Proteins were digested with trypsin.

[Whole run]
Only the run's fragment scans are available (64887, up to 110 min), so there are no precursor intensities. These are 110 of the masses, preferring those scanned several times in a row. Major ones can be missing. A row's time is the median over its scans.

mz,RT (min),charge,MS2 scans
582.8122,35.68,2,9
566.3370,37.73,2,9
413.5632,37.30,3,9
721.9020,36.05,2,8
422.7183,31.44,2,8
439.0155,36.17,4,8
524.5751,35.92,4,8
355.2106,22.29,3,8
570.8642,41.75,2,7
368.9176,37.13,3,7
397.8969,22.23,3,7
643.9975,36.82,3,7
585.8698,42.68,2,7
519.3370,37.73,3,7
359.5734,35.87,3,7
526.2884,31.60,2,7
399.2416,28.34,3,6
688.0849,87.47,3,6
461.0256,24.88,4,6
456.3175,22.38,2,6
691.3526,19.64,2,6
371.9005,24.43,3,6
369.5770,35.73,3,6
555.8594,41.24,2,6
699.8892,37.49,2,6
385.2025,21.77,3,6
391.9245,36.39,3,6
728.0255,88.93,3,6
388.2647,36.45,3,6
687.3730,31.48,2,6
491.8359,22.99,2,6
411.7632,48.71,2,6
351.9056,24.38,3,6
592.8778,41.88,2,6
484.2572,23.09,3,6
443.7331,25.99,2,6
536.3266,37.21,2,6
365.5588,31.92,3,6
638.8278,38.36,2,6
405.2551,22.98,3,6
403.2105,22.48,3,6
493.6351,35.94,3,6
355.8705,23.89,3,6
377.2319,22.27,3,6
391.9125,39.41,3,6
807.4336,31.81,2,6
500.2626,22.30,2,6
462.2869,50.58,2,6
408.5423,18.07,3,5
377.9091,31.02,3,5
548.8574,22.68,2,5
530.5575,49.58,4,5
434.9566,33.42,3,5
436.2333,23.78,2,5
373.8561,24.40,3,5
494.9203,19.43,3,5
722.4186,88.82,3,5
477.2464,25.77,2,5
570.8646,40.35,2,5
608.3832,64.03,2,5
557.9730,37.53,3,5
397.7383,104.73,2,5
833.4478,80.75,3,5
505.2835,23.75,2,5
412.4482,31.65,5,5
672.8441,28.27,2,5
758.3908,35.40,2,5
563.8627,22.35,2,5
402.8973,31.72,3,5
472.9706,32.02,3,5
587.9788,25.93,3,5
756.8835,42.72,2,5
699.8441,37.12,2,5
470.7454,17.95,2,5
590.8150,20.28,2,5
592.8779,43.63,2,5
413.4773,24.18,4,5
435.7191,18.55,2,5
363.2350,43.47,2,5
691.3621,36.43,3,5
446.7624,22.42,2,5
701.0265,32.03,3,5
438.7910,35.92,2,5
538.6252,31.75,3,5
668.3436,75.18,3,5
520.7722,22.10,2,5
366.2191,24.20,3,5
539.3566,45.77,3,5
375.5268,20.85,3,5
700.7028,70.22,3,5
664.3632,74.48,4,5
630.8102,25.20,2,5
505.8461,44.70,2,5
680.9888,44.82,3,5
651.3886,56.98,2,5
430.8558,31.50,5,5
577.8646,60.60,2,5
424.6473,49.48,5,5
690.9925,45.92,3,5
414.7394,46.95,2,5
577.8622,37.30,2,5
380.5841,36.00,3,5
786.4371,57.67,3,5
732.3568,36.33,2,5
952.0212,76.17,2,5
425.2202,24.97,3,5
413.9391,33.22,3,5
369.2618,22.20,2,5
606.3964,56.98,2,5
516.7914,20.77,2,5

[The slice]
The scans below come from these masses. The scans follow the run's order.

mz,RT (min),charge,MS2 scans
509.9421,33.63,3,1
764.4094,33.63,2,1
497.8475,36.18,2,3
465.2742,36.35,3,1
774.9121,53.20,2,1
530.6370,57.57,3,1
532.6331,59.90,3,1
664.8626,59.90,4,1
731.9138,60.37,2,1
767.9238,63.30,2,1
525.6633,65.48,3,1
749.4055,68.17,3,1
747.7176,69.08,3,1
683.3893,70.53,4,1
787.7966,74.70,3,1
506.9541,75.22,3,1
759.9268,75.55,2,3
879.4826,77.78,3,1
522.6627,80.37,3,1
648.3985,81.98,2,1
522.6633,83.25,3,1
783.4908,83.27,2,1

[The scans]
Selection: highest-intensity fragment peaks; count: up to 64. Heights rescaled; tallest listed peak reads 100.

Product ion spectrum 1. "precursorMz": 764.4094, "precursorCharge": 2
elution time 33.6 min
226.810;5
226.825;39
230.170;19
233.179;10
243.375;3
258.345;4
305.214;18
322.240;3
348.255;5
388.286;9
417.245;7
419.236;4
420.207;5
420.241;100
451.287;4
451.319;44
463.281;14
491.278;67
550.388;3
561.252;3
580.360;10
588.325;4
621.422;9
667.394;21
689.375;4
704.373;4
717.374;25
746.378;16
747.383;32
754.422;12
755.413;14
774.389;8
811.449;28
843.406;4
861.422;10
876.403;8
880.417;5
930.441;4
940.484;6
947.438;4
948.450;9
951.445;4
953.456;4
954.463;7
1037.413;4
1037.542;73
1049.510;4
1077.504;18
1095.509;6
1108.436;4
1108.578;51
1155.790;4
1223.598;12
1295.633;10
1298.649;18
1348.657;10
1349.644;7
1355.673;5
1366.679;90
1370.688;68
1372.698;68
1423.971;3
Putative IDs:
#1 (tmtpro)-DAPEGSSEK(tmtpro)	99%
Peak annotations:
| m/z | ion |
|---|---|
| 420.241 | b1 |
| 1037.542 | y7 |
| 491.278 | b2 |
| 1108.578 | y8 |
| 451.319 | y1 |
| 811.449 | y5 |
| 717.374 | b4 |
| 667.394 | y3 |
| 305.214 | whole tag |
| 1077.504 | b8 |
| 755.413 | p-H2O++ |
| 463.281 | a2 |
| 754.422 | y4 |
| 861.422 | b6 |
| 580.360 | y2 |
| 948.450 | b7 |
| 774.389 | b5 |
| 940.484 | y6 |
| 1049.510 | a8 |
| 930.441 | b7-H2O |
| 588.325 | b3 |
| 843.406 | b6-H2O |
| 689.375 | a4 |

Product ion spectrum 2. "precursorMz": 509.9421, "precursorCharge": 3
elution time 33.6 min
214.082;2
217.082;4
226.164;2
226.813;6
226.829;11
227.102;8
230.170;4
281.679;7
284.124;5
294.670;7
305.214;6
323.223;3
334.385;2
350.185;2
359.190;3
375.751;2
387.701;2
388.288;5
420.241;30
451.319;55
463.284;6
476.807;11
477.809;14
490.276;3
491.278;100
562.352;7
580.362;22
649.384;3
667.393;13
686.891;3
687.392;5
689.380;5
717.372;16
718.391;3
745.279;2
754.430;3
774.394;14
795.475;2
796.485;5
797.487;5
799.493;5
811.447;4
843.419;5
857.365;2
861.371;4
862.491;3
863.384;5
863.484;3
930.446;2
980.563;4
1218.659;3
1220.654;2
The same neutral mass as scan 1, at another charge and at about the same time. Recurring here: scan 1's b2, b4, b5, y1, y2, y3, y4 and y5.
Putative IDs:
#1 (tmtpro)-DAPEGSSEK(tmtpro)	99%
Peak annotations:
| m/z | ion |
|---|---|
| 491.278 | b2 |
| 451.319 | y1 |
| 420.241 | b1 |
| 580.362 | y2 |
| 717.372 | b4 |
| 774.394 | b5 |
| 667.393 | y3 |
| 227.102 | int(PE) |
| 562.352 | y2-H2O |
| 281.679 | y2-H2O++ |
| 305.214 | whole tag |
| 463.284 | a2 |
| 843.419 | b6-H2O |
| 689.380 | a4 |
| 284.124 | int(PEG) |
| 217.082 | int(SE) |
| 811.447 | y5 |
| 754.430 | y4 |
| 649.384 | y3-H2O |
| 226.164 | y1++ |
| 930.446 | b7-H2O |

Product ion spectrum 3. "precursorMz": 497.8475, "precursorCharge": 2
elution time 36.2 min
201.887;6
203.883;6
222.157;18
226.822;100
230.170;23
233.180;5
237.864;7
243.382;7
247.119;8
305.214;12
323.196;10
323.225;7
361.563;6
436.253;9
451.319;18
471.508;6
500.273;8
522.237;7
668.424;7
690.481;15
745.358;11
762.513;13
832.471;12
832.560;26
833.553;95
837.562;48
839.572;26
Putative IDs: no reliable match

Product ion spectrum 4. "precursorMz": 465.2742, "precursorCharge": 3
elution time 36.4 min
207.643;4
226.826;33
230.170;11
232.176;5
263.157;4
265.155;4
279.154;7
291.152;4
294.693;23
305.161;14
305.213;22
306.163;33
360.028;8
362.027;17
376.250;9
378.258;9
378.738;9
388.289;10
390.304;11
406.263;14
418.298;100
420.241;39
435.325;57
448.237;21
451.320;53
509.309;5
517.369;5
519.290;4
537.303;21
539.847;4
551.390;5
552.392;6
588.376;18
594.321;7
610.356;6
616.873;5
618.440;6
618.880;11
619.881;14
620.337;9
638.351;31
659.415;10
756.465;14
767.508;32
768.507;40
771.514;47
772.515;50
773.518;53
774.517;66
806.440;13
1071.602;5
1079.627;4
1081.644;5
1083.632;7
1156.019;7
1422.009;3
Putative IDs:
#1 (tmtpro)-TMTPAHK(tmtpro)	99%
Peak annotations:
| m/z | ion |
|---|---|
| 451.320 | y1 |
| 638.351 | b3 |
| 294.693 | y2++ |
| 305.213 | whole tag |
| 537.303 | b2 |
| 588.376 | y2 |
| 756.465 | y4 |
| 406.263 | b1 |
| 806.440 | b5 |
| 659.415 | y3 |
| 378.738 | y4++ |
| 620.337 | b3-H2O |
| 610.356 | a3 |
| 509.309 | a2 |
| 519.290 | b2-H2O |

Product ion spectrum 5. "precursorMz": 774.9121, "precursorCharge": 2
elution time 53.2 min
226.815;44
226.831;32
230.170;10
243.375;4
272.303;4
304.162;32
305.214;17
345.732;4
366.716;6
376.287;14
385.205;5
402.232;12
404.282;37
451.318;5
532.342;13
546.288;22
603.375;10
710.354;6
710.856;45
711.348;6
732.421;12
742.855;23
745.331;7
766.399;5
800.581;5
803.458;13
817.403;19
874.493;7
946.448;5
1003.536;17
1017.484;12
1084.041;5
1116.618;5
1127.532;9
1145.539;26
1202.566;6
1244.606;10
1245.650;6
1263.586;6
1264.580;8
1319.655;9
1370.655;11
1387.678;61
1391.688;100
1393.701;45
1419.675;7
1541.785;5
Putative IDs:
#1 (tmtpro)-VQAQ(deam)AAELEER	99%
Peak annotations:
| m/z | ion |
|---|---|
| 404.282 | b1 |
| 304.162 | y2 |
| 1145.539 | y10 |
| 546.288 | y4 |
| 817.403 | y7 |
| 1003.536 | b7 |
| 305.214 | whole tag |
| 376.287 | a1 |
| 803.458 | b5 |
| 532.342 | b2 |
| 1017.484 | y9 |
| 732.421 | b4 |
| 603.375 | b3 |
| 1127.532 | y10-H2O |
| 874.493 | b6 |
| 946.448 | y8 |
| 385.205 | int(AAEL) |
| 766.399 | p-NH3++ |
| 1116.618 | b8 |

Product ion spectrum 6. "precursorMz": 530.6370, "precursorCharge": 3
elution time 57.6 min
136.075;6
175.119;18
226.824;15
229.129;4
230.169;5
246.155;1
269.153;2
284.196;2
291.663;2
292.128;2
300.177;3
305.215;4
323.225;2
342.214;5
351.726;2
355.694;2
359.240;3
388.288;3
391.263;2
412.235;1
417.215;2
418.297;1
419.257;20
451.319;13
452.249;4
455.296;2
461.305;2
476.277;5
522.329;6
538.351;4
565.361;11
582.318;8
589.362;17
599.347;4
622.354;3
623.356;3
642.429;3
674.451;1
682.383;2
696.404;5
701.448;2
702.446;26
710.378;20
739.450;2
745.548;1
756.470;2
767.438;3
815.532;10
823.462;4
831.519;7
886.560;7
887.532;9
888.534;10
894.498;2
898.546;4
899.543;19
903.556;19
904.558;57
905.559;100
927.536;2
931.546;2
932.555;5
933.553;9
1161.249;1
Putative IDs:
#1 (tmtpro)-NYQLAMNK(tmtpro)	99%
Peak annotations:
| m/z | ion |
|---|---|
| 419.257 | b1 |
| 710.378 | b3 |
| 451.319 | y1 |
| 565.361 | y2 |
| 582.318 | b2 |
| 136.075 | immonium Y |
| 696.404 | y3 |
| 305.215 | whole tag |
| 823.462 | b4 |
| 767.438 | y4 |
| 682.383 | a3 |
| 894.498 | b5 |
| 391.263 | a1 |
Likely interfering peptide: (tmtpro)-NGLLLAR, 2+, precursor 530.84. Ions: y1 175.119, y2 246.155, y3 359.240, b2 476.277, b3 589.362, y6 642.429, b4 702.446, b5 815.532, b6 886.560

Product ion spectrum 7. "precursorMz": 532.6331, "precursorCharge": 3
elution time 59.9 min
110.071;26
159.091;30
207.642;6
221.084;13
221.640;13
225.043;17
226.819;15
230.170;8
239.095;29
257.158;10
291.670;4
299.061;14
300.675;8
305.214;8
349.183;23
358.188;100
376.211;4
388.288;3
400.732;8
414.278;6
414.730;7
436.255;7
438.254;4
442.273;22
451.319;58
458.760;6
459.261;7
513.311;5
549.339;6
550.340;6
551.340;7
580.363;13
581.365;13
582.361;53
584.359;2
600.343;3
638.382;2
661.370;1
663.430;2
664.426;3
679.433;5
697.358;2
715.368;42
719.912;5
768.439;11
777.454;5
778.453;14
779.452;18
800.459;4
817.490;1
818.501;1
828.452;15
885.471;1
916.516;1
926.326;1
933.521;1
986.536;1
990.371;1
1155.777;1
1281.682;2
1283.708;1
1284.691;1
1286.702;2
Putative IDs:
#1 (tmtpro)-HASDLWMK(tmtpro)	99%
Peak annotations:
| m/z | ion |
|---|---|
| 358.188 | b4++ |
| 451.319 | y1 |
| 582.361 | y2 |
| 715.368 | b4 |
| 159.091 | immonium W |
| 110.071 | immonium H |
| 349.183 | b4-H2O++ |
| 442.273 | b1 |
| 828.452 | b5 |
| 221.640 | b1++ |
| 768.439 | y3 |
| 257.158 | b2++ |
| 305.214 | whole tag |
| 300.675 | b3++ |
| 414.730 | b5++ |
| 414.278 | a1 |
| 513.311 | b2 |
| 291.670 | b3-H2O++ |
| 800.459 | a5 |
| 376.211 | y3-NH3++ |
| 600.343 | b3 |
| 697.358 | b4-H2O |

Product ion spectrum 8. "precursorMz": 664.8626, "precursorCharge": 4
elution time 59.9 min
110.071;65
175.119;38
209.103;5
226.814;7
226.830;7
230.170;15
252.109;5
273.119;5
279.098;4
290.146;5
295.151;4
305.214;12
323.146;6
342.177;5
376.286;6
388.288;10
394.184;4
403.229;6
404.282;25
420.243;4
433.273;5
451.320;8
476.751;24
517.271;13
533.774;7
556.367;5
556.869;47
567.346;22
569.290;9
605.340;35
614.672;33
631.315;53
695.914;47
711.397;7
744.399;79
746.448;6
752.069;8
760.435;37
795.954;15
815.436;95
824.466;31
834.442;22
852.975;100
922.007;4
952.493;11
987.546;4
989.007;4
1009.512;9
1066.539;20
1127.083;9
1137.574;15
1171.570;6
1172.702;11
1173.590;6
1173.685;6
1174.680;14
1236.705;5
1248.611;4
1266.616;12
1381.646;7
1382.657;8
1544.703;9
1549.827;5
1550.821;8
Putative IDs:
#1 (tmtpro)-VYLK(tmtpro)YDEAGGHAINNIDR	99%
Peak annotations:
| m/z | ion |
|---|---|
| 852.975 | b10++ |
| 815.436 | y7 |
| 744.399 | y6 |
| 110.071 | immonium H |
| 631.315 | y5 |
| 695.914 | b6++ |
| 556.869 | b4++ |
| 175.119 | y1 |
| 760.435 | b7++ |
| 614.672 | b11+++ |
| 824.466 | b9++ |
| 404.282 | b1 |
| 476.751 | y8++ |
| 567.346 | b2 |
| 1066.539 | y10 |
| 1137.574 | y11 |
| 795.954 | b8++ |
| 517.271 | y4 |
| 305.214 | whole tag |
| 1266.616 | y12 |
| 952.493 | y8 |
| 1009.512 | y9 |
| 569.290 | y11++ |
| 1127.083 | y17++ |
| 1544.703 | y14 |
| 752.069 | b15+++ |
| 1382.657 | y13 13C |
| 1381.646 | y13 |
| 711.397 | int(K(tmtpro)YD) |
| 533.774 | y10++ |
| 376.286 | a1 |
| 323.146 | int(AGGH) |
| 403.229 | y3 |
| 273.119 | y2-NH3 |
| 252.109 | int(GGH) |
| 290.146 | y2 |
| 342.177 | int(INN) |
| 209.103 | int(HA) |
| 989.007 | y15++ |
| 1248.611 | y12-H2O |
| 279.098 | int(YD) |

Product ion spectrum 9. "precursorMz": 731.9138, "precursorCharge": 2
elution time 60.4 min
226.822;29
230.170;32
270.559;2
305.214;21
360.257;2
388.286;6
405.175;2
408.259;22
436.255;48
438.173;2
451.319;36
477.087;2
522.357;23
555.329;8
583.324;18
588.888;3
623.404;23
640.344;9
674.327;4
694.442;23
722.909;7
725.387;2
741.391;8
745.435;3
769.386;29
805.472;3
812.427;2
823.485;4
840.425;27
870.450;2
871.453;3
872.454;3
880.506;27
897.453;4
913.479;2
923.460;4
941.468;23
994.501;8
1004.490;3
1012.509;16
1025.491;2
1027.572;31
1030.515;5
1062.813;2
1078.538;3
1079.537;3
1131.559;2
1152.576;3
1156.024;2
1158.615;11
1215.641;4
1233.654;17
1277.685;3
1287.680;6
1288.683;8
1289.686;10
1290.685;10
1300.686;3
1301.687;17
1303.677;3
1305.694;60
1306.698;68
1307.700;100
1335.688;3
Putative IDs:
#1 (tmtpro)-MFGEATAK(tmtpro)	99%
Peak annotations:
| m/z | ion |
|---|---|
| 436.255 | b1 |
| 451.319 | y1 |
| 1027.572 | y7 |
| 769.386 | b4 |
| 880.506 | y6 |
| 840.425 | b5 |
| 941.468 | b6 |
| 694.442 | y4 |
| 522.357 | y2 |
| 623.404 | y3 |
| 408.259 | a1 |
| 305.214 | whole tag |
| 583.324 | b2 |
| 1012.509 | b7 |
| 640.344 | b3 |
| 994.501 | b7-H2O |
| 555.329 | a2 |
| 741.391 | a4 |
| 722.909 | p-H2O++ |
| 923.460 | b6-H2O |
| 823.485 | y5 |
| 805.472 | y5-H2O |
| 812.427 | a5 |
| 913.479 | a6 |
| 405.175 | int(FGEA) |

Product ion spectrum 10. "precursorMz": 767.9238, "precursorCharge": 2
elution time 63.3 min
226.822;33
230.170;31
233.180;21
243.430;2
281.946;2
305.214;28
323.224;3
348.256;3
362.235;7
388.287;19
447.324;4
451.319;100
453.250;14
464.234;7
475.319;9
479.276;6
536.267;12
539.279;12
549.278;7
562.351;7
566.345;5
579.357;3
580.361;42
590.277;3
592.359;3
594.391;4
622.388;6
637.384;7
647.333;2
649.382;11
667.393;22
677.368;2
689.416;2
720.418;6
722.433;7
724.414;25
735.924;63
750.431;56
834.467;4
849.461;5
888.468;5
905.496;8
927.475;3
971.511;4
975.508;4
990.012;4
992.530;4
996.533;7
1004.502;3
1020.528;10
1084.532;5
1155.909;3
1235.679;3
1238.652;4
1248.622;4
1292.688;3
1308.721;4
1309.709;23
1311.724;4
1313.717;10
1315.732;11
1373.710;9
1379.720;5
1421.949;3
Putative IDs:
#1 (tmtpro)-GLFEM(ox)ADK(tmtpro)	99%
Peak annotations:
| m/z | ion |
|---|---|
| 451.319 | y1 |
| 735.924 | p-CH4SO++ |
| 305.214 | whole tag |
| 1020.528 | b7-CH4SO |
| 475.319 | b2 |
| 996.533 | y6-CH4SO |
| 637.384 | y3 |
| 362.235 | b1 |
| 622.388 | b3 |
| 720.418 | y4-CH4SO |
| 566.345 | y2 |
| 849.461 | y5-CH4SO |
| 1084.532 | b7 |
| 594.391 | a3 |
| 834.467 | b5-CH4SO |
| 447.324 | a2 |

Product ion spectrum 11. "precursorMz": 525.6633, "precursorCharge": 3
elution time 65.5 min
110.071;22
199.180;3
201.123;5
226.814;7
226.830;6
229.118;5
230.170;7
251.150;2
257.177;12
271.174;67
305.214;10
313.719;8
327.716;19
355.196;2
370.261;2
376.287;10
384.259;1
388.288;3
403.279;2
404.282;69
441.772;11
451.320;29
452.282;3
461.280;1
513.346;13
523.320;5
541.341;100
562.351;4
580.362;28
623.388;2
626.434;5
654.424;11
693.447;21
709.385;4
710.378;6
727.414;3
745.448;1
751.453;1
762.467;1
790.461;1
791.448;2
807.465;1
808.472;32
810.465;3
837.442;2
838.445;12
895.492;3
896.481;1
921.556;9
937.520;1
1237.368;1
Putative IDs:
#1 (tmtpro)-VHIIN(deam)LEK(tmtpro)	99%
Peak annotations:
| m/z | ion |
|---|---|
| 541.341 | b2 |
| 404.282 | b1 |
| 271.174 | b2++ |
| 808.472 | y4 |
| 451.320 | y1 |
| 580.362 | y2 |
| 110.071 | immonium H |
| 693.447 | y3 |
| 327.716 | b3++ |
| 513.346 | a2 |
| 654.424 | b3 |
| 441.772 | b5++ |
| 376.287 | a1 |
| 305.214 | whole tag |
| 921.556 | y5 |
| 626.434 | a3 |
| 201.123 | int(IN(deam)-CO) |
| 229.118 | int(IN(deam)) |
| 562.351 | y2-H2O |
| 791.448 | y4-NH3 |
| 251.150 | int(HI) |
| 461.280 | y5++ |
| 384.259 | b4++ |
| 790.461 | y4-H2O |

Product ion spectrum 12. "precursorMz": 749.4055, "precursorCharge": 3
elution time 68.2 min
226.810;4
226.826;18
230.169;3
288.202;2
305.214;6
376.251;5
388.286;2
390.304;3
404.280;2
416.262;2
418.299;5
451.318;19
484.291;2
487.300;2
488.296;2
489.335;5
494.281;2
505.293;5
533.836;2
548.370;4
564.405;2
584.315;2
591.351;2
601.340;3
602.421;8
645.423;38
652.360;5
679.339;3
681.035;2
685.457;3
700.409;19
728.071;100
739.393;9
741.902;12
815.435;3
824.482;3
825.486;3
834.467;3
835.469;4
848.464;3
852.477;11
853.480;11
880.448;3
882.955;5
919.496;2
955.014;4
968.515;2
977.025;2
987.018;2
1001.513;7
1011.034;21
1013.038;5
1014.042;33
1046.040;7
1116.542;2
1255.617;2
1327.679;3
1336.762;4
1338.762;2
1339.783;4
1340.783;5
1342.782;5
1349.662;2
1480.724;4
Putative IDs:
#1 (tmtpro)-LALM(ox)PQRDWDVNAAAVR	99%
Peak annotations:
| m/z | ion |
|---|---|
| 728.071 | p-CH4SO+++ |
| 700.409 | y7 |
| 602.421 | b3 |
| 1001.513 | y9 |
| 305.214 | whole tag |
| 489.335 | b2 |
| 418.299 | b1 |
| 1480.724 | y13-NH3 |
| 815.435 | y8 |
| 390.304 | a1 |
| 685.457 | b4-CH4SO |
| 601.340 | y6 |
| 880.448 | b12++ |
| 1255.617 | y11-NH3 |
| 1116.542 | y10 |
| 987.018 | b15++ |
| 584.315 | y6-NH3 |
| 416.262 | y4 |
| 487.300 | y5 |
Likely interfering peptide: (tmtpro)-AEFSLPPK(tmtpro), 2+, precursor 748.95. Ions: y1 451.318, b2 505.293, y2 548.370, y3 645.423, b3 652.360, b4 739.393, b5 852.477

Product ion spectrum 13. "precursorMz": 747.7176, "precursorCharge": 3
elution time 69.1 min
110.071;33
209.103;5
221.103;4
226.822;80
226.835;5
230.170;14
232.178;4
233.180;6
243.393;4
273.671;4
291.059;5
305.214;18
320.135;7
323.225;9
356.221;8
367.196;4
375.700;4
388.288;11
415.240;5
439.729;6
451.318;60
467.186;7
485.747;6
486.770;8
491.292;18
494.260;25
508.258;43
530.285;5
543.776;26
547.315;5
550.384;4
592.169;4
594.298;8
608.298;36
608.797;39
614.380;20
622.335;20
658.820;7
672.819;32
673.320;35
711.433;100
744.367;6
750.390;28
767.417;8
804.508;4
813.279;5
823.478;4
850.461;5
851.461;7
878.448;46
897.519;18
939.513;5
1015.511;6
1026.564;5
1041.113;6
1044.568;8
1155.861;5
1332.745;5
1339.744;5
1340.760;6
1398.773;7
Putative IDs:
#1 (tmtpro)-WMQQHAEEWPYK(tmtpro)	99%
Peak annotations:
| m/z | ion |
|---|---|
| 711.433 | y3 |
| 451.318 | y1 |
| 878.448 | b4 |
| 508.258 | b5++ |
| 608.797 | b7++ 13C |
| 608.298 | b7++ |
| 673.320 | b8++ 13C |
| 110.071 | immonium H |
| 672.819 | b8++ |
| 750.390 | b3 |
| 543.776 | b6++ |
| 614.380 | y2 |
| 622.335 | b2 |
| 491.292 | b1 |
| 897.519 | y4 |
| 305.214 | whole tag |
| 356.221 | y3++ |
| 467.186 | int(HAEE) |
| 1015.511 | b5 |
| 209.103 | int(HA) |
| 850.461 | a4 |
| 1026.564 | y5 |

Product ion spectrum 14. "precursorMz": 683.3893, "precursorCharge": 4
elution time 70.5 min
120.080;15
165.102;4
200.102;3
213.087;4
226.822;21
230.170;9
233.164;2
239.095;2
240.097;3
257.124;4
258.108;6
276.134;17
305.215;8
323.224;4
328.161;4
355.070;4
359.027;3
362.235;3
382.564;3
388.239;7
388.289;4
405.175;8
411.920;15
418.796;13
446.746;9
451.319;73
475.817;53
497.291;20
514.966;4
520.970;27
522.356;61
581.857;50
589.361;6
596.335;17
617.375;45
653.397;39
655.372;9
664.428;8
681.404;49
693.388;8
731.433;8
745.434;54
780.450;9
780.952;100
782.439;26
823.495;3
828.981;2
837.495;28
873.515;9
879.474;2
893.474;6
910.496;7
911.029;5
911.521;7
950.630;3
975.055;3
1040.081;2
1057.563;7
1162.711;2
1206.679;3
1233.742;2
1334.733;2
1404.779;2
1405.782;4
Putative IDs:
#1 (tmtpro)-VK(tmtpro)NPDAQQAIFQEMAK(tmtpro)	99%
Peak annotations:
| m/z | ion |
|---|---|
| 780.952 | b9++ |
| 451.319 | y1 |
| 522.356 | y2 |
| 745.434 | b8++ |
| 475.817 | b3++ |
| 581.857 | b5++ |
| 681.404 | b7++ |
| 617.375 | b6++ |
| 653.397 | y3 |
| 837.495 | b10++ |
| 782.439 | y4 |
| 276.134 | int(FQ) |
| 120.080 | immonium F |
| 418.796 | b2++ |
| 446.746 | y5-H2O++ |
| 405.175 | int(FQE) |
| 305.215 | whole tag |
| 1057.563 | y6 |
| 910.496 | y5 |
| 258.108 | int(QE) |
| 893.474 | y5-NH3 |
| 911.029 | b11++ |
| 257.124 | int(QQ) |
| 213.087 | int(PD) |
| 328.161 | int(AQQ) |
| 950.630 | b3 |
| 200.102 | int(AQ) |
| 975.055 | b12++ |
| 240.097 | int(QE-H2O) |
| 1233.742 | b6 |
| 1162.711 | b5 |
| 828.981 | b10-NH3++ |

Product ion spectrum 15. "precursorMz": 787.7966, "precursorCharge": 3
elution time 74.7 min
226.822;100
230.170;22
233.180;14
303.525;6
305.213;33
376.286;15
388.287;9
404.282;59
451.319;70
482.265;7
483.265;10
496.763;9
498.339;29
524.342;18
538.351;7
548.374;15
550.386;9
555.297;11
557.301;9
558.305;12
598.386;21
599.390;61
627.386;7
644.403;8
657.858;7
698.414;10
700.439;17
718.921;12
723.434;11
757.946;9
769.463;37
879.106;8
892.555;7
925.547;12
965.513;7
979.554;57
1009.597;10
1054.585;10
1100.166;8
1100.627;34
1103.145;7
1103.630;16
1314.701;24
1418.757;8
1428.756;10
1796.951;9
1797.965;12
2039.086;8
Putative IDs:
#1 (tmtpro)-VPK(tmtpro)NPYENLAEPLIR	99%
Peak annotations:
| m/z | ion |
|---|---|
| 404.282 | b1 |
| 979.554 | y14++ |
| 305.213 | whole tag |
| 498.339 | y4 |
| 1314.701 | y11 |
| 524.342 | b4++ |
| 376.286 | a1 |
| 925.547 | y8 |
| 718.921 | b7++ |
| 1428.756 | y12 |
| 1054.585 | y9 |
| 698.414 | y6 |
| 644.403 | int(PK(tmtpro)N) |
| 657.858 | y11++ |
| 627.386 | y5 |

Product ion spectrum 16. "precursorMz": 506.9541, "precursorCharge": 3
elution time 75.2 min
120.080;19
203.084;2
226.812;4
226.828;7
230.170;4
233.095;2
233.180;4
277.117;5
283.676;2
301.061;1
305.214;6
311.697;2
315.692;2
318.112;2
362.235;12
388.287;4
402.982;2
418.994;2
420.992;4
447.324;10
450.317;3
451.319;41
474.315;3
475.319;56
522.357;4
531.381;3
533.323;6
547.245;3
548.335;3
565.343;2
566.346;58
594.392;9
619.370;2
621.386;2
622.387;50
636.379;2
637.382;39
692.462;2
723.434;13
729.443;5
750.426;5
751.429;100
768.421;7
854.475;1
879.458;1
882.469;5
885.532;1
Relative to scan 10, this peptide measures about 15.99 Da lighter. Recurring here: scan 10's b1, b2, b3, y1, y2 and y3.
Putative IDs:
#1 (tmtpro)-GLFEMADK(tmtpro)	99%
Peak annotations:
| m/z | ion |
|---|---|
| 751.429 | b4 |
| 566.346 | y2 |
| 475.319 | b2 |
| 622.387 | b3 |
| 451.319 | y1 |
| 637.382 | y3 |
| 120.080 | immonium F |
| 723.434 | a4 |
| 362.235 | b1 |
| 447.324 | a2 |
| 594.392 | a3 |
| 768.421 | y4 |
| 305.214 | whole tag |
| 882.469 | b5 |
| 277.117 | int(FE) |
| 548.335 | y2-H2O |
| 203.084 | int(MA) |
| 283.676 | y2++ |
| 318.112 | int(MAD) |
| 619.370 | y3-H2O |
| 854.475 | a5 |
| 879.458 | y5-H2O |

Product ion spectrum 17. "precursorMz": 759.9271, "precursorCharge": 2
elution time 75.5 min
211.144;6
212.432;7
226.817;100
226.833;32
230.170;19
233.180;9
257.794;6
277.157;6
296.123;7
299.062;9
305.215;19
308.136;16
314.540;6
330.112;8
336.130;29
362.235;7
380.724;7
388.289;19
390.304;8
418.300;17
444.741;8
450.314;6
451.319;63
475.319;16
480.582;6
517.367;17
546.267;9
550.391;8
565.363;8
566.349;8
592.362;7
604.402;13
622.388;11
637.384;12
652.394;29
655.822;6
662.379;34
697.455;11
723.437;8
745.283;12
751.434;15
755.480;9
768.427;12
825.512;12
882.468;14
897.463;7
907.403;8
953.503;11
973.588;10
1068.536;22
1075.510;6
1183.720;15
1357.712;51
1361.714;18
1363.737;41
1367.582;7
The same neutral mass as scan 16, at another charge and at about the same time. Recurring here: that scan's b2, b3, b4, b5, y1, y2, y3 and y4.
Putative IDs:
#1 (tmtpro)-GLFEMADK(tmtpro)	99%
Peak annotations:
| m/z | ion |
|---|---|
| 451.319 | y1 |
| 1068.536 | b7 |
| 305.215 | whole tag |
| 475.319 | b2 |
| 751.434 | b4 |
| 882.468 | b5 |
| 768.427 | y4 |
| 637.384 | y3 |
| 622.388 | b3 |
| 953.503 | b6 |
| 566.349 | y2 |
| 723.437 | a4 |
| 362.235 | b1 |
| 897.463 | y5 |

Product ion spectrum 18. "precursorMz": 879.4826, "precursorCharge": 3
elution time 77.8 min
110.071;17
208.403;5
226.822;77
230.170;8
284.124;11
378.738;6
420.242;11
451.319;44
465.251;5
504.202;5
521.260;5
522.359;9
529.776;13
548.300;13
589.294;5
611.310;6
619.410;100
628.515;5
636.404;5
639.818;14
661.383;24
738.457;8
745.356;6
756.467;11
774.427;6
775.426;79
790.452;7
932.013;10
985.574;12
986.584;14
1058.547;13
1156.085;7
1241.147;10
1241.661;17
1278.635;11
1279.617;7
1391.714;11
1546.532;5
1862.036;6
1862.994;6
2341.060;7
Putative IDs:
#1 (tmtpro)-DQLNPGEYGLFLGTAHPAK(tmtpro)	99%
Peak annotations:
| m/z | ion |
|---|---|
| 619.410 | y3 |
| 775.426 | b4 |
| 451.319 | y1 |
| 661.383 | b3 |
| 110.071 | immonium H |
| 986.584 | y7 13C |
| 1058.547 | b7 |
| 548.300 | b2 |
| 985.574 | y7 |
| 1278.635 | b9 |
| 756.467 | y4 |
| 284.124 | int(PGE) |
| 420.242 | b1 |
| 1391.714 | b10 |
| 522.359 | y2 |
| 738.457 | y4-H2O |
| 378.738 | y4++ |
| 1862.036 | y15 |

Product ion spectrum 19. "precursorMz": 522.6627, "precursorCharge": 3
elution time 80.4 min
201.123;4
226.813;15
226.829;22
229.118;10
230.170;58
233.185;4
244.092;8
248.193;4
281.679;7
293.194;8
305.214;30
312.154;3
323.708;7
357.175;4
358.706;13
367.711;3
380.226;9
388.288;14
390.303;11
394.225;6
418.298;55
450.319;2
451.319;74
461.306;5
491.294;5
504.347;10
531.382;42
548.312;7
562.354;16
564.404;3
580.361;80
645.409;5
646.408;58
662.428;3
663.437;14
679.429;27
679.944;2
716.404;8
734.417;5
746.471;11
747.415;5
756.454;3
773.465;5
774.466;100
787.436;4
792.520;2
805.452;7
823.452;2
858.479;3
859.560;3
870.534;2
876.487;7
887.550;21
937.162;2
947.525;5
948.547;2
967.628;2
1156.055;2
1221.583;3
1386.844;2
Putative IDs:
#1 (tmtpro)-IIDQLVEK(tmtpro)	99%
Peak annotations:
| m/z | ion |
|---|---|
| 774.466 | b4 |
| 580.361 | y2 |
| 451.319 | y1 |
| 646.408 | b3 |
| 418.298 | b1 |
| 531.382 | b2 |
| 305.214 | whole tag |
| 679.429 | y3 |
| 887.550 | b5 |
| 562.354 | y2-H2O |
| 746.471 | a4 |
| 390.303 | a1 |
| 229.118 | int(ID) |
| 244.092 | int(DQ) |
| 281.679 | y2-H2O++ |
| 201.123 | int(ID-CO) |
| 357.175 | int(IDQ) |
| 859.560 | a5 |
| 756.454 | b4-H2O |
| 792.520 | y4 |

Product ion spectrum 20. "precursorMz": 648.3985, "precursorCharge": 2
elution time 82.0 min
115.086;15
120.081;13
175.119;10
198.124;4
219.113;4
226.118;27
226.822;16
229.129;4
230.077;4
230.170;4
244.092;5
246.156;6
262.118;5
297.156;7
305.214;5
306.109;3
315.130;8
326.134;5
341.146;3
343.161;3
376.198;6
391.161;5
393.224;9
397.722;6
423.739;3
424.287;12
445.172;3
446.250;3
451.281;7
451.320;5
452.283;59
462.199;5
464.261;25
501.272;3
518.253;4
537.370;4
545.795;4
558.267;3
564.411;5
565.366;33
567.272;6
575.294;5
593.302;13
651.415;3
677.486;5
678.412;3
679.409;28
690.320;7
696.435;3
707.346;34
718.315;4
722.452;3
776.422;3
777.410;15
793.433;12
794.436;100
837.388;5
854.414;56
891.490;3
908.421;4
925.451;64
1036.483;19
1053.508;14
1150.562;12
Putative IDs: unidentified
Several fragments fit a peptide of similar m/z: (tmtpro)-FLNDPQAFNEAFAR, 3+, precursor 648.67. Ions: y1 175.119, y2 246.156, y3 393.224, y4 464.261, b2 565.366, y5 593.302, b3 679.409, y6 707.346, b4 794.436, y7 854.414, b5 891.490, y8 925.451, y9 1053.508, y10 1150.562

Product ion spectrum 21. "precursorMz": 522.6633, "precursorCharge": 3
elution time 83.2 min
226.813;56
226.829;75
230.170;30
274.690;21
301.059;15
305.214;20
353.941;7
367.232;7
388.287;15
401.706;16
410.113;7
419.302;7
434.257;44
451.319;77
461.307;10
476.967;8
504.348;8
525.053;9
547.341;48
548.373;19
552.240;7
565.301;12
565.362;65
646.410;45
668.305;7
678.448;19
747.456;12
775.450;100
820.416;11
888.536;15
Putative IDs:
#1 (tmtpro)-ELVELLNK(tmtpro)	70%
#2 (tmtpro)-ELVEILNK(tmtpro)	30%
Peak annotations (first sequence):
| m/z | ion |
|---|---|
| 775.450 | b4 |
| 451.319 | y1 |
| 565.362 | y2 |
| 547.341 | b2 |
| 646.410 | b3 |
| 434.257 | b1 |
| 305.214 | whole tag |
| 678.448 | y3 |
| 888.536 | b5 |
| 747.456 | a4 |

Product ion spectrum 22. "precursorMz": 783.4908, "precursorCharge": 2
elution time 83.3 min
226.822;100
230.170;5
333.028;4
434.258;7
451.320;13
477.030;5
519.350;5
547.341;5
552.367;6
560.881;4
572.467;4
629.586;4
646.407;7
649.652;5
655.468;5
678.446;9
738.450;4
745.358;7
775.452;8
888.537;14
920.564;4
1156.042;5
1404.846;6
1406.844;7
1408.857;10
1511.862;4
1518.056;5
Putative IDs:
#1 (tmtpro)-ELVELLNK(tmtpro)	70%
#2 (tmtpro)-ELVEILNK(tmtpro)	30%
Peak annotations (first sequence):
| m/z | ion |
|---|---|
| 888.537 | b5 |
| 451.320 | y1 |
| 678.446 | y3 |
| 775.452 | b4 |
| 646.407 | b3 |
| 434.258 | b1 |
| 519.350 | a2 |
| 547.341 | b2 |

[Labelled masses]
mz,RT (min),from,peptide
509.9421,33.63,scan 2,(tmtpro)-DAPEGSSEK(tmtpro)
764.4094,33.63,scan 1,(tmtpro)-DAPEGSSEK(tmtpro)
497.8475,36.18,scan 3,no label
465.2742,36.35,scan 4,(tmtpro)-TMTPAHK(tmtpro)
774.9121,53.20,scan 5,(tmtpro)-VQAQ(deam)AAELEER
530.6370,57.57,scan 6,(tmtpro)-NYQLAMNK(tmtpro)
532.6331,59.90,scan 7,(tmtpro)-HASDLWMK(tmtpro)
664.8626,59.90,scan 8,(tmtpro)-VYLK(tmtpro)YDEAGGHAINNIDR
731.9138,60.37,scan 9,(tmtpro)-MFGEATAK(tmtpro)
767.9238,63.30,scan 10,(tmtpro)-GLFEM(ox)ADK(tmtpro)
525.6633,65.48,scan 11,(tmtpro)-VHIIN(deam)LEK(tmtpro)
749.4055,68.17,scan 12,(tmtpro)-LALM(ox)PQRDWDVNAAAVR
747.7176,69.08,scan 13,(tmtpro)-WMQQHAEEWPYK(tmtpro)
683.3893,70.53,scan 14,(tmtpro)-VK(tmtpro)NPDAQQAIFQEMAK(tmtpro)
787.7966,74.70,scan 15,(tmtpro)-VPK(tmtpro)NPYENLAEPLIR
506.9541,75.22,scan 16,(tmtpro)-GLFEMADK(tmtpro)
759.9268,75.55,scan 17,(tmtpro)-GLFEMADK(tmtpro)
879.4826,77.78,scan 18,(tmtpro)-DQLNPGEYGLFLGTAHPAK(tmtpro)
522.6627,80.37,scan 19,(tmtpro)-IIDQLVEK(tmtpro)
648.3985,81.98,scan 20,no label
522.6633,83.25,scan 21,(tmtpro)-ELVELLNK(tmtpro) (I or L uncertain)
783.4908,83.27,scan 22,(tmtpro)-ELVELLNK(tmtpro) (I or L uncertain)